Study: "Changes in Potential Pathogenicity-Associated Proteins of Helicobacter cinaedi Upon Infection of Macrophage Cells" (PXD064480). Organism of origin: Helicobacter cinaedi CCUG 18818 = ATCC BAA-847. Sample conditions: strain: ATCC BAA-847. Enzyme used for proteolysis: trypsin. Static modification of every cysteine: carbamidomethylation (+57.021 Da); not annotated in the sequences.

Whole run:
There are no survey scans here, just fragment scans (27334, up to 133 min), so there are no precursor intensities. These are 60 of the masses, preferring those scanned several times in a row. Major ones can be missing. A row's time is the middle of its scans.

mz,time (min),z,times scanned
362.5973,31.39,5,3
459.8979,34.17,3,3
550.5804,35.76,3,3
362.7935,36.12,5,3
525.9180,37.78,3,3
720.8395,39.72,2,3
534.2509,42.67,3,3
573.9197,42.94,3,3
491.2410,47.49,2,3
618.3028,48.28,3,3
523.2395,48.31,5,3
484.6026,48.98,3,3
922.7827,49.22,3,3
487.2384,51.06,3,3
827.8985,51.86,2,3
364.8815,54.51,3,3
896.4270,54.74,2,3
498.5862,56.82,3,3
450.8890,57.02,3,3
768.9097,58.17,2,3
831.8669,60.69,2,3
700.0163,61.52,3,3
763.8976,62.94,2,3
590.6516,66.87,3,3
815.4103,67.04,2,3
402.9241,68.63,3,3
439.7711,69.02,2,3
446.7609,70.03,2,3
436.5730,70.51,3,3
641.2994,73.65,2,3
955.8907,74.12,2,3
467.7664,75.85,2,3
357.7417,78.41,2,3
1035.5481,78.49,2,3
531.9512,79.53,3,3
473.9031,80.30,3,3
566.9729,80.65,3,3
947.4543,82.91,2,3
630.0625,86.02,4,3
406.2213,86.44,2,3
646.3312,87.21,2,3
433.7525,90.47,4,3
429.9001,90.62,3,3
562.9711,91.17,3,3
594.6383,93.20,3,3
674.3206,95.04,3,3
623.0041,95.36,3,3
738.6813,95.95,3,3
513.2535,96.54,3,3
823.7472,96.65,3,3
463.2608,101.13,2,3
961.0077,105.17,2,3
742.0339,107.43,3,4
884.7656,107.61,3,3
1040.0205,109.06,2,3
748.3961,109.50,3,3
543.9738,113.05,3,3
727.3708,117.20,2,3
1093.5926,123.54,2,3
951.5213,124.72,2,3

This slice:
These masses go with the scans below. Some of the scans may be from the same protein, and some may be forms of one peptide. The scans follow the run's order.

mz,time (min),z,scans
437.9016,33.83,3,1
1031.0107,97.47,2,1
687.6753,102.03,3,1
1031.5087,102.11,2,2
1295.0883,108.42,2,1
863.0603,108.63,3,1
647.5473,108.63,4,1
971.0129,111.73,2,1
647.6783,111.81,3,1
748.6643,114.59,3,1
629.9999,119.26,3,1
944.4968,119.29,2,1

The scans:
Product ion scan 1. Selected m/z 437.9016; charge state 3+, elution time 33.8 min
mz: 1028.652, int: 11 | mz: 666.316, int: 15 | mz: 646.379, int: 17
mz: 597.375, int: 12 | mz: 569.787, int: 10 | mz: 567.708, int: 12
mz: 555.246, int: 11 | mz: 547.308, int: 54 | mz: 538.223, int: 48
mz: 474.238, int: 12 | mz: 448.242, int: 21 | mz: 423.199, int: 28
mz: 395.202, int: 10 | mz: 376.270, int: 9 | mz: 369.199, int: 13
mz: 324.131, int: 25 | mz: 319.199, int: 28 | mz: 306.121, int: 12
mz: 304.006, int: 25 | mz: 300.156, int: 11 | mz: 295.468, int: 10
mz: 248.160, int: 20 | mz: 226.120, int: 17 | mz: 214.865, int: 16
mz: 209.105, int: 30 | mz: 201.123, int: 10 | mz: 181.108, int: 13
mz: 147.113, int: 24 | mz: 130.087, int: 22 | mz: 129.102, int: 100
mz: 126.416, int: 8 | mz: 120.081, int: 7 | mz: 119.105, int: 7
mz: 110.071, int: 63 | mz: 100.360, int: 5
Ranking:
1. HADVDKVVEATK [0.99]
Assigned peaks: y1-H2O (129.102), immonium H (110.071), y5 (547.308), b5 (538.223), b2 (209.105), y3 (319.199), b4 (423.199), b3 (324.131), y1 (147.113), y1-NH3 (130.087), y4 (448.242), y2 (248.160), y6 (646.379), b6 (666.316), a2 (181.108), b3-H2O (306.121), int VEA (300.156), a4 (395.202)

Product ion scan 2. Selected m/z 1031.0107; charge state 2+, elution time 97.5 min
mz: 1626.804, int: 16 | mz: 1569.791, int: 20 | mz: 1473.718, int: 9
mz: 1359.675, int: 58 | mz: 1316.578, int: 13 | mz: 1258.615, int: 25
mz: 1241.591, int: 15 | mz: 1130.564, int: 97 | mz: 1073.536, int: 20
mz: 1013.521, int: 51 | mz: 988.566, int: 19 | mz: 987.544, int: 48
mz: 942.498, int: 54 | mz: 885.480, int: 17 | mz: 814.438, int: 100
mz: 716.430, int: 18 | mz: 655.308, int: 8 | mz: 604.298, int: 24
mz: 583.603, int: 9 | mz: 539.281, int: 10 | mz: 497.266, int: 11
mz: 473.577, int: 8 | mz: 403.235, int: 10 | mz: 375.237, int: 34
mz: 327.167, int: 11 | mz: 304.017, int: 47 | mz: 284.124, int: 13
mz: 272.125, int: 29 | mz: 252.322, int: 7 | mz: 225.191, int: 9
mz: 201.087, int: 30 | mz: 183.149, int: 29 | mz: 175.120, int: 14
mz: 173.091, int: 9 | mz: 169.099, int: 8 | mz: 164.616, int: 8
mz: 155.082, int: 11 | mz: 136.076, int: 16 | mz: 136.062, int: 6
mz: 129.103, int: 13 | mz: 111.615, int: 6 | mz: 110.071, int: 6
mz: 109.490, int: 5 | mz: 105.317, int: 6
Ranking:
1. AEAYGPITQGMGAPINDLSR [0.99]
Assigned peaks: y7 (814.438), y11 (1130.564), y13 (1359.675), y9 (942.498), y3 (375.237), b2 (201.087), b3 (272.125), y12 (1258.615), y5 (604.298), y15 (1569.791), y10 (1073.536), y8 (885.480), y16 (1626.804), immonium Y (136.076), y12-NH3 (1241.591), y1 (175.120), int GP (155.082), a2 (173.091), int AP (169.099)

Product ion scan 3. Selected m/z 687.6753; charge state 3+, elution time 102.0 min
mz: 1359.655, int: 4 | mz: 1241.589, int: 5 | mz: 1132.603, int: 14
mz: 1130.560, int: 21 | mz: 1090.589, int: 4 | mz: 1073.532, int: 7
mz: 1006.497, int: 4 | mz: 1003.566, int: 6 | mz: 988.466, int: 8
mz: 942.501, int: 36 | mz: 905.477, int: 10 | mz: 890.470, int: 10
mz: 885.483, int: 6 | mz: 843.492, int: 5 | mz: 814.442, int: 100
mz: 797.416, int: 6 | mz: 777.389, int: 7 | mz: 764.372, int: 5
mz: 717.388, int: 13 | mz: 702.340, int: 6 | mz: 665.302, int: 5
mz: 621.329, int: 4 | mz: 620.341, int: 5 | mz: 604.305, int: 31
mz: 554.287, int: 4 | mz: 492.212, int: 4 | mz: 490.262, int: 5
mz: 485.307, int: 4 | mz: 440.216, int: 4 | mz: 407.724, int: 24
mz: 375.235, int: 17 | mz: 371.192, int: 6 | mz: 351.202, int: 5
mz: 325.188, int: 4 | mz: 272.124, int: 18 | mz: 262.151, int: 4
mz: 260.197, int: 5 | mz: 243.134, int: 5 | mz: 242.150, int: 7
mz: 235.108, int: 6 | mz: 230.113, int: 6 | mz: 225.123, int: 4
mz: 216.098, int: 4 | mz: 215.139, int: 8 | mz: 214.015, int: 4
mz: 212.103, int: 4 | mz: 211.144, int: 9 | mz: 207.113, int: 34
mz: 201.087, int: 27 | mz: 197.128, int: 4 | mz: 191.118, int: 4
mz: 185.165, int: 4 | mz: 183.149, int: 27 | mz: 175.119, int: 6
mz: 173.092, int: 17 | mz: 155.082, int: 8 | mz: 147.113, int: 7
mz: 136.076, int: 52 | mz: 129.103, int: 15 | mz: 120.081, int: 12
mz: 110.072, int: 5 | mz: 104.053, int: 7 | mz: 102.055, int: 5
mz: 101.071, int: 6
The same neutral mass as scan 2, in a different charge state, but 5 min later. The peaks in common include scan 2's y1, y3, y5, y7, y8, y9, y10 and y11.
Ranking:
1. AEAYGPITQGMGAPINDLSR [0.99]
Assigned peaks: y7 (814.442), immonium Y (136.076), y9 (942.501), int AY-CO (207.113), y5 (604.305), b2 (201.087), int PI-CO (183.149), y7++ (407.724), y11 (1130.560), b3 (272.124), a2 (173.092), y3 (375.235), y6 (717.388), int PI (211.144), int GP (155.082), b10 (988.466), int IT (215.139), immonium M (104.053), y10 (1073.532), y1 (175.119), int TQ (230.113), int AY (235.108), immonium Q (101.071), b7 (702.340), y8 (885.483), y7-NH3 (797.416), y4 (490.262), y12-NH3 (1241.589), immonium E (102.055), int PIN (325.188), int IT-H2O (197.128), int PIND (440.216), y2 (262.151), b5 (492.212), int TQ-H2O (212.103)
Likely interfering peptide: LQEIITQMIER, 2+, precursor 687.38. Ions: b2 (242.150), b3 (371.192), y6 (777.389), y7 (890.470), y8 (1003.566), y9 (1132.603)

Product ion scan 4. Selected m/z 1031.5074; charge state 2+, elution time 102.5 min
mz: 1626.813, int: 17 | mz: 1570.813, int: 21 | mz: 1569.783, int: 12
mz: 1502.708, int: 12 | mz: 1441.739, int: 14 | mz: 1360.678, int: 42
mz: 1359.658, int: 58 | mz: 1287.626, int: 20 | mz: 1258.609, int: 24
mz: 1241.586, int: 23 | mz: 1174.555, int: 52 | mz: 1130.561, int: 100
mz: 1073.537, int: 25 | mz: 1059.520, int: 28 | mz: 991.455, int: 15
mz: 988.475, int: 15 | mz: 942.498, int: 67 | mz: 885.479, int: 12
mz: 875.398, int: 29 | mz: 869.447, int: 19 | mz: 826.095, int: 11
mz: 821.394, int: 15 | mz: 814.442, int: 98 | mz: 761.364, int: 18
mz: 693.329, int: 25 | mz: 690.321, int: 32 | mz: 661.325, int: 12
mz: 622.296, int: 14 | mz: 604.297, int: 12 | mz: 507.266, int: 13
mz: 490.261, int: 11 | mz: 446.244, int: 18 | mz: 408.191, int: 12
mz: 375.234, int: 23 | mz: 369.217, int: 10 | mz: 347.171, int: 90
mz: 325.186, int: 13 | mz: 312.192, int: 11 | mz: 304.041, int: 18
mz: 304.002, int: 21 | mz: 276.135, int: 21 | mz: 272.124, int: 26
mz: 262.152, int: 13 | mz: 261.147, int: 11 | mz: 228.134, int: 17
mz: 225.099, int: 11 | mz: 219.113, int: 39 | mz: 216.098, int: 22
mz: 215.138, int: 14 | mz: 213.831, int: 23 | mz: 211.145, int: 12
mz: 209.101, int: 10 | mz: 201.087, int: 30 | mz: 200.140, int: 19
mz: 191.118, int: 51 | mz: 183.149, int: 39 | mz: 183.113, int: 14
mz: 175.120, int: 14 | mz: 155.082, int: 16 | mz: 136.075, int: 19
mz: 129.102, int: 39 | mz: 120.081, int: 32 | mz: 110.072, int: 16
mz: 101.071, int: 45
Ranking:
1. AEAYGPITQGMGAPINDLSR isolated at M+1 [0.99]
Assigned peaks: y11 (1130.561), y7 (814.442), y9 (942.498), y13 (1359.658), immonium Q (101.071), b2 (201.087), b3 (272.124), y10 (1073.537), y12 (1258.609), y12-NH3 (1241.586), y3 (375.234), immonium Y (136.075), y16 (1626.813), b10 (988.475), y1 (175.120), y2 (262.152), int PIN (325.186), y5 (604.297), y15 (1569.783), y8 (885.479), y4 (490.261), int PIT (312.192)

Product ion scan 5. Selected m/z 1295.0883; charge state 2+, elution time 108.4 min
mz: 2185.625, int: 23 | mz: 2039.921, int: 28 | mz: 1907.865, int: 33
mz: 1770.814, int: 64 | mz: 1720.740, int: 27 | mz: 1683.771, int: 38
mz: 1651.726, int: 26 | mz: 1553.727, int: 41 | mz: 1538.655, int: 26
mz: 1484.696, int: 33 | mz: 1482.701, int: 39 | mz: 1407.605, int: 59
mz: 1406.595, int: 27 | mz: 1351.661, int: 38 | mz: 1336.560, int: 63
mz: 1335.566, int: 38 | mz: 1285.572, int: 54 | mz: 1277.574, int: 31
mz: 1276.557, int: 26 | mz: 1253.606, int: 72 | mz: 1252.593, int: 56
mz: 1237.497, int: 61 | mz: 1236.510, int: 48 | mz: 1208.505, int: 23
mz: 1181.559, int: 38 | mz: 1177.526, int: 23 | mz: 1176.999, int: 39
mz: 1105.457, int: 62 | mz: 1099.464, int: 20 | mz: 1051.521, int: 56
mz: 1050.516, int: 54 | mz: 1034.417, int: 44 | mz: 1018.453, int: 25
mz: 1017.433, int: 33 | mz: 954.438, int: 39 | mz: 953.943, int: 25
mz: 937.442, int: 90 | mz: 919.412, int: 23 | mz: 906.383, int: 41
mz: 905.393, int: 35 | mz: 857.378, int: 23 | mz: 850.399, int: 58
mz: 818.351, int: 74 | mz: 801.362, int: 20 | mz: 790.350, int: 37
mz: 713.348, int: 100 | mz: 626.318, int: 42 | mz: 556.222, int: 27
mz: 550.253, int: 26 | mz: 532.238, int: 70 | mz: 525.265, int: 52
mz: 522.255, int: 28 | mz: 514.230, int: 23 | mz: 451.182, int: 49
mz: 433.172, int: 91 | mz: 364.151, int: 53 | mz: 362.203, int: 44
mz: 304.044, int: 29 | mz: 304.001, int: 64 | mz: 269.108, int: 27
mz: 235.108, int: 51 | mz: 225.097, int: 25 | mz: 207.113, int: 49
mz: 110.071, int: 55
Ranking:
1. SFESVMHSEAMVAMLSHSTYGSAK isolated at M+2 [0.99]
Assigned peaks: y7 (713.348), b4-H2O (433.172), y9 (937.442), b7 (818.351), y12 iso1 (1253.606), b5-H2O (532.238), b12 iso1 (1336.560), b10 (1105.457), b13 iso1 (1407.605), y8 (850.399), y10 iso1 (1051.521), y12 (1252.593), immonium H (110.071), y10 (1050.516), p-NH3++ (1285.572), b3 (364.151), y5 (525.265), b2 (235.108), a2 (207.113), b4 (451.182), b11 (1236.510), y4 (362.203), b9 (1034.417), y6 (626.318), y15 (1553.727), y18++ iso1 (954.438), y14 (1482.701), b12 (1335.566), y13 (1351.661), y11 (1181.559), a7 (790.350), b8 (905.393), a5 (522.255), b13 (1406.595), int MH (269.108), b5 (550.253), int HS (225.097), y18++ (953.943), y9-H2O (919.412), a11 (1208.505)

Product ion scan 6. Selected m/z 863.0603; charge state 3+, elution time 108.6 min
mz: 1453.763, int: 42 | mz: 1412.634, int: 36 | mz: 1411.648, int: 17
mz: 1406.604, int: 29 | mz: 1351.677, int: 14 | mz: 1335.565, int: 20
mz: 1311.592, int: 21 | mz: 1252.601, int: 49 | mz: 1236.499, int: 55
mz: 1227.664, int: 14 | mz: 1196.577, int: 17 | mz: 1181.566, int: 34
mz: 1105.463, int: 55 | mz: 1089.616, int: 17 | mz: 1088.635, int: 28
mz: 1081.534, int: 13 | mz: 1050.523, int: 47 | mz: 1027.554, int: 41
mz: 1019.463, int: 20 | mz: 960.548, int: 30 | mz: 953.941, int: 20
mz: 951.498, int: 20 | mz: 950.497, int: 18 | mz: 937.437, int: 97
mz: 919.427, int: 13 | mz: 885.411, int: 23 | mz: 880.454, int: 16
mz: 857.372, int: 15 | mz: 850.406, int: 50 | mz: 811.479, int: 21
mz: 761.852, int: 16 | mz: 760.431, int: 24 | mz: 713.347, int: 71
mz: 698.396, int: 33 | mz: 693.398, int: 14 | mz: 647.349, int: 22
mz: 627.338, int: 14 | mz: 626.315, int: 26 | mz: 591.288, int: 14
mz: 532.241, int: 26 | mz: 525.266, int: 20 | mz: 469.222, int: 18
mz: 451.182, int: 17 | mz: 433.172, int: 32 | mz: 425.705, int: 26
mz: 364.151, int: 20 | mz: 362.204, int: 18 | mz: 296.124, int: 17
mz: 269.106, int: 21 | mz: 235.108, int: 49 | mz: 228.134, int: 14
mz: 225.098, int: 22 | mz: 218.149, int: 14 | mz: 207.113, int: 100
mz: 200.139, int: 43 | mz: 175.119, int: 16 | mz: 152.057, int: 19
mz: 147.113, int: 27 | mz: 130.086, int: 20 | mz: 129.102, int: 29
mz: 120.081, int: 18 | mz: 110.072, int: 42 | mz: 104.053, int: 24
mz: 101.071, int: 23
Ranking:
1. SFESVMHSEAMVAMLSHSTYGSAK [0.99]
Assigned peaks: a2 (207.113), y9 (937.437), y7 (713.347), b11 (1236.499), b10 (1105.463), y8 (850.406), b2 (235.108), y12 (1252.601), y10 (1050.523), y2-H2O (200.139), immonium H (110.072), y11 (1181.566), b4-H2O (433.172), y1-H2O (129.102), b13 (1406.604), y1 (147.113), y6 (626.315), b5-H2O (532.241), y8++ (425.705), immonium M (104.053), y17++ (885.411), int HS (225.098), int MH (269.106), y5 (525.266), y18++ (953.941), b12 (1335.565), y19++ (1019.463), b3 (364.151), y1-NH3 (130.086), y9++ (469.222), y4 (362.204), immonium F (120.081), b4 (451.182), y2 (218.149), y11++ (591.288), y13 (1351.677), y9-H2O (919.427)

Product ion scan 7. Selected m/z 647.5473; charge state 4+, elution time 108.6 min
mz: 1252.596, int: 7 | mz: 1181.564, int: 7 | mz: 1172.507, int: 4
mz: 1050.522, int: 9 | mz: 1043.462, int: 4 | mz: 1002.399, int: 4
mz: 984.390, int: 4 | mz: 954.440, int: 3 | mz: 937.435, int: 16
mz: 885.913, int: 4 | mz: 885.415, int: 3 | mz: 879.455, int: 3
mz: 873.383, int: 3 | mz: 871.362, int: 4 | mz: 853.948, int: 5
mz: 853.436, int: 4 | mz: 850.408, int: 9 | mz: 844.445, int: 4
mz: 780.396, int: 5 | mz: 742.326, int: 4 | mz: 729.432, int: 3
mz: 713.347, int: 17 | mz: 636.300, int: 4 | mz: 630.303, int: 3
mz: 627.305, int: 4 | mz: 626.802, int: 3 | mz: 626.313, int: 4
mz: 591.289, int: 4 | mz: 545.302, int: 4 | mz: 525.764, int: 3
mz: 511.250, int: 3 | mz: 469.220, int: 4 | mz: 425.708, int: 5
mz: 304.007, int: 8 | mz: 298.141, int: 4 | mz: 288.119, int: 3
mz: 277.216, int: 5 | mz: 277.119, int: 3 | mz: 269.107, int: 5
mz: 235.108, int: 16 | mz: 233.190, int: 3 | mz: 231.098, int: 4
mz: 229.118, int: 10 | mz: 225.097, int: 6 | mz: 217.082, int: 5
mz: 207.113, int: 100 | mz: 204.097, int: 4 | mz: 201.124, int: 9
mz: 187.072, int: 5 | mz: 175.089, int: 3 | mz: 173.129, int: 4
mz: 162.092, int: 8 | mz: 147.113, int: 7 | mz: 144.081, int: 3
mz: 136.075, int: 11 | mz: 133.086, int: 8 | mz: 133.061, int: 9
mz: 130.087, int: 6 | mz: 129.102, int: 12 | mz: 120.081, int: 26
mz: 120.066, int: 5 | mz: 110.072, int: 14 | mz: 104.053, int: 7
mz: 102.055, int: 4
Same neutral mass as scan 6, at another charge and at about the same time. Shared peaks include that scan's y8++, y9, y9++, y10, y11, y11++, y12 and y17++.
Ranking:
1. SFESVMHSEAMVAMLSHSTYGSAK [0.90]
Assigned peaks: a2 (207.113), immonium F (120.081), y7 (713.347), b2 (235.108), y9 (937.435), immonium H (110.072), y1-H2O (129.102), immonium Y (136.075), y2-NH3 (201.124), y8 (850.408), y10 (1050.522), y1 (147.113), y11 (1181.564), y12 (1252.596), immonium M (104.053), int HS (225.097), y1-NH3 (130.087), y8++ (425.708), int MH (269.107), int ES (217.082), y6 (626.313), y17++ iso1 (885.913), y12++ iso1 (627.305), y18+++ (636.300), y9++ (469.220), y11++ (591.289), immonium E (102.055), y10++ (525.764), y12++ (626.802), y17++ (885.415), int FE (277.119), int SEA (288.119)

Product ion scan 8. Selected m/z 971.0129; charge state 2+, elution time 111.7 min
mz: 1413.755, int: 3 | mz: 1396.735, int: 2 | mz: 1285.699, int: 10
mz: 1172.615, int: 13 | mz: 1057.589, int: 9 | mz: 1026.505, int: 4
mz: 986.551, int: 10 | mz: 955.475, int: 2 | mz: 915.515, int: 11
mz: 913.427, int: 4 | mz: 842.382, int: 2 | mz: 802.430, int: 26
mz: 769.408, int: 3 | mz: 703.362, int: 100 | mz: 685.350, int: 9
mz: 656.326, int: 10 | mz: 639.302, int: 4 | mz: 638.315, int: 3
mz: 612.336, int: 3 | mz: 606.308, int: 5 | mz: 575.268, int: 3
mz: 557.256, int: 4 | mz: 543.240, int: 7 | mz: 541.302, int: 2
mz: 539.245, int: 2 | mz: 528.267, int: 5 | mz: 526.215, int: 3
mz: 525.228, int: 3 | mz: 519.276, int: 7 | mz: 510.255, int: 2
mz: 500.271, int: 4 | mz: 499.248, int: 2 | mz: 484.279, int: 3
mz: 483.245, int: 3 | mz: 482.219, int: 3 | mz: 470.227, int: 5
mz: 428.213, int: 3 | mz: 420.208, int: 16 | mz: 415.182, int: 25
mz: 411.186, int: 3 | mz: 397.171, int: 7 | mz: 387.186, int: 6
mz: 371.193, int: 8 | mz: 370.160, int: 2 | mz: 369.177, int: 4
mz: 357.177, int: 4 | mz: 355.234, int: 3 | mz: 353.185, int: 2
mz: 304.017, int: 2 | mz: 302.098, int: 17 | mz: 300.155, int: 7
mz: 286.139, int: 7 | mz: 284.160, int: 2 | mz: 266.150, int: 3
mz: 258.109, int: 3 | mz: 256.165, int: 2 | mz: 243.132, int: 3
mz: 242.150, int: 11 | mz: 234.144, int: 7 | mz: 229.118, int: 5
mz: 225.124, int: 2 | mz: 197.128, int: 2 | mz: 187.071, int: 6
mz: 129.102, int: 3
Ranking:
1. IDGELQLDAAIVPSVGESK [0.99]
Assigned peaks: y7 (703.362), y8 (802.430), b4 (415.182), int DGE (302.098), y4 (420.208), y12 (1172.615), y9 (915.515), int LQ (242.150), y10 (986.551), b6 (656.326), y13 (1285.699), y11 (1057.589), y7-H2O (685.350), int ELQ (371.193), int GEL (300.155), y2 (234.144), y5 (519.276), b4-H2O (397.171), b3 (286.139), int GE (187.071), a4 (387.186), b2 (229.118), int PSVGE (470.227), b5 (528.267), y6 (606.308), a5 (500.271), int PSVGES (557.256), int QLD (357.177), b6-NH3 (639.302), b10 (1026.505), int LQL (355.234), b6-H2O (638.315), y1-H2O (129.102), y14 (1413.755), int DAA (258.109), int ELQL (484.279), int GELQ (428.213), int VPS-H2O (266.150), b7 (769.408), int EL (243.132), int VPS (284.160), y14-NH3 (1396.735), int EL-H2O (225.124), int ELQ-H2O (353.185), b5-H2O (510.255), b9 (955.475), int AAI (256.165), int VP (197.128)

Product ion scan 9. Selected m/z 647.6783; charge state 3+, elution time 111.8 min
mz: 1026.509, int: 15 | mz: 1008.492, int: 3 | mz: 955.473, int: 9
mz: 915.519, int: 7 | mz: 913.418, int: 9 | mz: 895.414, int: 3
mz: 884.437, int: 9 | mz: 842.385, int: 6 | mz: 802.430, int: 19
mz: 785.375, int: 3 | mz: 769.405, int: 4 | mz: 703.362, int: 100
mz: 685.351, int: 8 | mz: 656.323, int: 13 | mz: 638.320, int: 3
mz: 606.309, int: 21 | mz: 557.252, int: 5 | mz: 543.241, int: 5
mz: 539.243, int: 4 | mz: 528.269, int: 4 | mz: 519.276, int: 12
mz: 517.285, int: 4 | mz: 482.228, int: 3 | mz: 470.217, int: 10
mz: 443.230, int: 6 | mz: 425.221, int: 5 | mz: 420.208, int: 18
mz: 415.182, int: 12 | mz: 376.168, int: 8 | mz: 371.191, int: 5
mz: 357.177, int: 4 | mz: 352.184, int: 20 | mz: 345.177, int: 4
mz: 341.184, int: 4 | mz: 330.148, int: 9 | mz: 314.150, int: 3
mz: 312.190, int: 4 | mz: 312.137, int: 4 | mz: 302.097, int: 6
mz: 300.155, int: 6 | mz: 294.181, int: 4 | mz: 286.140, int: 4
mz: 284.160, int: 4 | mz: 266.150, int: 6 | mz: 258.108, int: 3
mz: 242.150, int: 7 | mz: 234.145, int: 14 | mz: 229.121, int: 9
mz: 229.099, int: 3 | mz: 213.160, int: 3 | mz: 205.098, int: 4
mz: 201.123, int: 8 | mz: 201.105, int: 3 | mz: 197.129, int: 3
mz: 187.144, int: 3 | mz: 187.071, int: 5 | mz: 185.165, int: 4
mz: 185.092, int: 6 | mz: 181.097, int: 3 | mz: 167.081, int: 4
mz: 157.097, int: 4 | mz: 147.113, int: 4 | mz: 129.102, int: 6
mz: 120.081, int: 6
The same neutral mass as scan 8, at another charge and at about the same time. Shared peaks include scan 8's b10, y2, y4, y5, y6, y7, y8 and y9.
Ranking:
1. IDGELQLDAAIVPSVGESK [0.99]
Assigned peaks: y7 (703.362), y6 (606.309), y7++ (352.184), y8 (802.430), y4 (420.208), b10 (1026.509), y2 (234.145), b6 (656.323), y5 (519.276), b4 (415.182), b8 (884.437), b9 (955.473), b2 (229.121), a2 (201.123), y7-H2O (685.351), y9 (915.519), int LQ (242.150), int GEL (300.155), int DGE (302.097), int PS (185.092), int VPS-H2O (266.150), y1-H2O (129.102), int GE (187.071), int PSVGES (557.252), int ELQ (371.191), b5 (528.269), int PS-H2O (167.081), int IV-CO (185.165), int VG (157.097), y3-H2O (345.177), int VPS (284.160), b3 (286.140), b7 (769.405), int PSVG (341.184), y1 (147.113), int QLD (357.177), b10-H2O (1008.492), int VP (197.129), int IV (213.160), b6-H2O (638.320), int DAA (258.108)

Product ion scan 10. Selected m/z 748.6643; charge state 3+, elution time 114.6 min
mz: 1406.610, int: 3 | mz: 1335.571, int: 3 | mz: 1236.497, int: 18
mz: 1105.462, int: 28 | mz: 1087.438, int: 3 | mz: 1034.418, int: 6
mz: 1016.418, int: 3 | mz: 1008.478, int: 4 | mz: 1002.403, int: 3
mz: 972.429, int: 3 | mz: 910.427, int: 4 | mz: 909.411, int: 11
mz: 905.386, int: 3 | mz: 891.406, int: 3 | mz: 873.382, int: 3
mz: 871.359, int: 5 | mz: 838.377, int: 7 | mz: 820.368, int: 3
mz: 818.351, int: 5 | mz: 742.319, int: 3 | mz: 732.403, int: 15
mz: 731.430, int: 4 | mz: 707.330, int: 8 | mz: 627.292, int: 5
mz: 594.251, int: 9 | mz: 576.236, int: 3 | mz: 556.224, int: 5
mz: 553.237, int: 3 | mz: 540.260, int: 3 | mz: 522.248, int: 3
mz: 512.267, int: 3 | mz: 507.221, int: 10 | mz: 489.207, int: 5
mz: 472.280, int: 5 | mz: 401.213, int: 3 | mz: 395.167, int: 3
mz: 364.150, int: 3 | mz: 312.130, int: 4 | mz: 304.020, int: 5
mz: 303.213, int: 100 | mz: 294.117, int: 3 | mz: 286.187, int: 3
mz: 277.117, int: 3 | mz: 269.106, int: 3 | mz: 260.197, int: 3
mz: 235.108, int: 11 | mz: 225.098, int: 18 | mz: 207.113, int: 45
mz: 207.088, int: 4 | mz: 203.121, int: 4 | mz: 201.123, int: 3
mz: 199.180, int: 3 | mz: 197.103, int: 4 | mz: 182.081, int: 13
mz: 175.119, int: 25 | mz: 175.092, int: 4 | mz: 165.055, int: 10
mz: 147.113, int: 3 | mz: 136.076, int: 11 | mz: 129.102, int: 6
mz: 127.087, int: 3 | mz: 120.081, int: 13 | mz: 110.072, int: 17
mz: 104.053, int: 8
Relative to scan 6, this peptide measures about 343.19 Da lighter. Recurring here: that scan's b2, b3, b10, b11, b12 and b13. Shifted by that mass: scan 6's y5 to 182.081 (y1 here), y8 to 507.221 (y4 here), y9 to 594.251 (y5 here), y10 to 707.330 (y6 here), y11 to 838.377 (y7 here).
Ranking:
1. SFESVMHSEAMVAMLSHSTY [0.99]
Assigned peaks: a2 (207.113), b10 (1105.462), int HS (225.098), b11 (1236.497), immonium H (110.072), immonium F (120.081), y1 (182.081), y8 (909.411), b2 (235.108), immonium Y (136.076), y4 (507.221), y5 (594.251), immonium M (104.053), y6 (707.330), y7 (838.377), b9 (1034.418), b7 (818.351), y4-H2O (489.207), int SHS (312.130), int HS-H2O (207.088), y9 (1008.478), int HS-CO (197.103), b8 (905.386), b13 (1406.610), int SHS-H2O (294.117), y5-H2O (576.236), b18-H2O++ (972.429), b12 (1335.571), b3 (364.150), b10++ (553.237), y7-H2O (820.368), y8-H2O (891.406), b9-H2O (1016.418), int MH (269.106), int FE (277.117), int LS (201.123)

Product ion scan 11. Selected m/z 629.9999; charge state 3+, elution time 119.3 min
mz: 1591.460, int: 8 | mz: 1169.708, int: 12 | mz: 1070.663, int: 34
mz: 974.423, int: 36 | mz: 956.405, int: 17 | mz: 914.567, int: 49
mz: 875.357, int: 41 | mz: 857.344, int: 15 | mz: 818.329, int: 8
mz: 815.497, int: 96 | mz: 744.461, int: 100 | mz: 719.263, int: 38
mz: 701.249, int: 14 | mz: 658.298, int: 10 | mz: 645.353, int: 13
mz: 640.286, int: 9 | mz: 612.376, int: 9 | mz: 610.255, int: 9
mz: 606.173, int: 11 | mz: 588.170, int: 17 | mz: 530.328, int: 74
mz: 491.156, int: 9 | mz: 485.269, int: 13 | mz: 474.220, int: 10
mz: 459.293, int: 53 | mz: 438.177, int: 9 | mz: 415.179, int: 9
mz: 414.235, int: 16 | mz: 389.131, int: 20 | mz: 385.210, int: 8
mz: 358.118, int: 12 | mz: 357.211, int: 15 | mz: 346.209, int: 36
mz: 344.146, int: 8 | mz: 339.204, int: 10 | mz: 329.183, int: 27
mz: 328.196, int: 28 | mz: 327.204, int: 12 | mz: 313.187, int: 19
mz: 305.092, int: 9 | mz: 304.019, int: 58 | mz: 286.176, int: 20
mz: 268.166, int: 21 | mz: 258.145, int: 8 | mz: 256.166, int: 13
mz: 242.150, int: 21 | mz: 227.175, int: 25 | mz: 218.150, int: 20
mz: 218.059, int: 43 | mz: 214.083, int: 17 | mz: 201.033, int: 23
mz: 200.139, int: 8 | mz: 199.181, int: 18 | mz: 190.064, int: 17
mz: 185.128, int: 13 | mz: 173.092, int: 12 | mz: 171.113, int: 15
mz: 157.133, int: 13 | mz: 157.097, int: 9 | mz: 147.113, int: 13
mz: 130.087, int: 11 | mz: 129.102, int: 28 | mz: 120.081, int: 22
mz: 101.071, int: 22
Ranking:
1. GCSADDIVGVVALTALQAK [0.99]
Assigned peaks: y7 (744.461), y8 (815.497), y5 (530.328), y4 (459.293), y9 (914.567), b2 (218.059), b9 (875.357), b7 (719.263), b10 (974.423), y3 (346.209), y11 (1070.663), y1-H2O (129.102), y3-H2O (328.196), y3-NH3 (329.183), immonium Q (101.071), int ALT-H2O (268.166), int LQ (242.150), y2 (218.150), int ALT (286.176), int SADD (389.131), int ALQ (313.187), b6-H2O (588.170), a2 (190.064), b10-H2O (956.405), int TALQ (414.235), int ALTA (357.211), b9-H2O (857.344), int VA (171.113), b7-H2O (701.249), int AL-CO (157.133), int AL (185.128), int VGV (256.166), y1 (147.113), b4-H2O (358.118), int GVVA (327.204), int TA (173.092), y1-NH3 (130.087), b3 (305.092), int VG (157.097), int ADDI (415.179), b5 (491.156), b8 (818.329), int DDI (344.146), y2-H2O (200.139), int DIVG (385.210)

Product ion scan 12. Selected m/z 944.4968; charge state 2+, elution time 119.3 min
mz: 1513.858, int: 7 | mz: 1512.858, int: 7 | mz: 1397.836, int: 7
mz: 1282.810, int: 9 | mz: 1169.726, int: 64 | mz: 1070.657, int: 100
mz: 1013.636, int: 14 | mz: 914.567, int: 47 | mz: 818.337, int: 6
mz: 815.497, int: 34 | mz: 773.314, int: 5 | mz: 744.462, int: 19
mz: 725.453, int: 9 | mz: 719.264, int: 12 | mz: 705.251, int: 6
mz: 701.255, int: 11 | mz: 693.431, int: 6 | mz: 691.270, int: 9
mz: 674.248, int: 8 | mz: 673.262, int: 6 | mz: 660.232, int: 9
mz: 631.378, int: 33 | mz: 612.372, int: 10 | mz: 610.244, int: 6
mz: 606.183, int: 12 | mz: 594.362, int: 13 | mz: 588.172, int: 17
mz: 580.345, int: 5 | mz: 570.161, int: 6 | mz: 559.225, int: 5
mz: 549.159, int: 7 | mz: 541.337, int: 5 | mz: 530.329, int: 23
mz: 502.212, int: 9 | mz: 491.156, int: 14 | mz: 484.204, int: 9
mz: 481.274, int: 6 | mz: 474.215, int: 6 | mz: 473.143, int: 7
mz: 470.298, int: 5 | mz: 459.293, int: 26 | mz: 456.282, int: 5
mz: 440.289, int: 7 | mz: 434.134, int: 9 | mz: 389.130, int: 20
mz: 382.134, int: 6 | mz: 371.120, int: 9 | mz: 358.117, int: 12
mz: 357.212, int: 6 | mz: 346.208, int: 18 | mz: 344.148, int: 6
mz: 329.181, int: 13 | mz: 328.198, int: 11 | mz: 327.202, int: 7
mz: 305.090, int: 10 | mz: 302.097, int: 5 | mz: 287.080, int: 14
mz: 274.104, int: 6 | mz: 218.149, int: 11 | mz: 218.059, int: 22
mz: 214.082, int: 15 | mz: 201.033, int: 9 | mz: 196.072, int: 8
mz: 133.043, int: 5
Same neutral mass as scan 11, at another charge and at about the same time. Recurring here: that scan's y2, y3, y4, y5, y7, y8, y9 and y11.
Ranking:
1. GCSADDIVGVVALTALQAK [0.99]
Assigned peaks: y11 (1070.657), y12 (1169.726), y9 (914.567), y8 (815.497), y6 (631.378), y4 (459.293), y5 (530.329), b2 (218.059), int SADD (389.130), y7 (744.462), y3 (346.208), b6-H2O (588.172), y10 (1013.636), b3-H2O (287.080), b5 (491.156), y3-NH3 (329.181), b6 (606.183), b4-H2O (358.117), b7 (719.264), b7-H2O (701.255), y3-H2O (328.198), y2 (218.149), b3 (305.090), int CSAD (434.134), a7 (691.270), y13 (1282.810), y14 (1397.836), int GVVA (327.202), y15 iso1 (1513.858), b5-H2O (473.143), y15 (1512.858), b8 (818.337), int ALTA (357.212), int SAD (274.104), int DDI (344.148), int ADD (302.097), immonium C(cam) (133.043)

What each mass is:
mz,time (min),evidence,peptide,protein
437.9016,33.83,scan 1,HADVDKVVEATK,pta
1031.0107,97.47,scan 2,AEAYGPITQGMGAPINDLSR,pta
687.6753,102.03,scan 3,AEAYGPITQGMGAPINDLSR,pta
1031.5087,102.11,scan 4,AEAYGPITQGMGAPINDLSR isolated at M+1,pta
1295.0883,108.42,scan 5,SFESVMHSEAMVAMLSHSTYGSAK isolated at M+2,pta
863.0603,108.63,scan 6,SFESVMHSEAMVAMLSHSTYGSAK,pta
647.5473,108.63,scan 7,SFESVMHSEAMVAMLSHSTYGSAK,pta
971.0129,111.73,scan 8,IDGELQLDAAIVPSVGESK,pta
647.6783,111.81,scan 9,IDGELQLDAAIVPSVGESK,pta
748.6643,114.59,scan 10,SFESVMHSEAMVAMLSHSTY,pta
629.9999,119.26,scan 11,GCSADDIVGVVALTALQAK,pta
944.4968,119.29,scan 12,GCSADDIVGVVALTALQAK,pta

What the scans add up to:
- Scans 1, 2, 3, 4, 5, 6, 7, 8, 9, 10, 11 and 12: 6 peptides of Phosphate acetyltransferase (pta, A0AAI8MPI6). These scans cover residues 202-237, 248-266 and 300-338 of its 338 residues.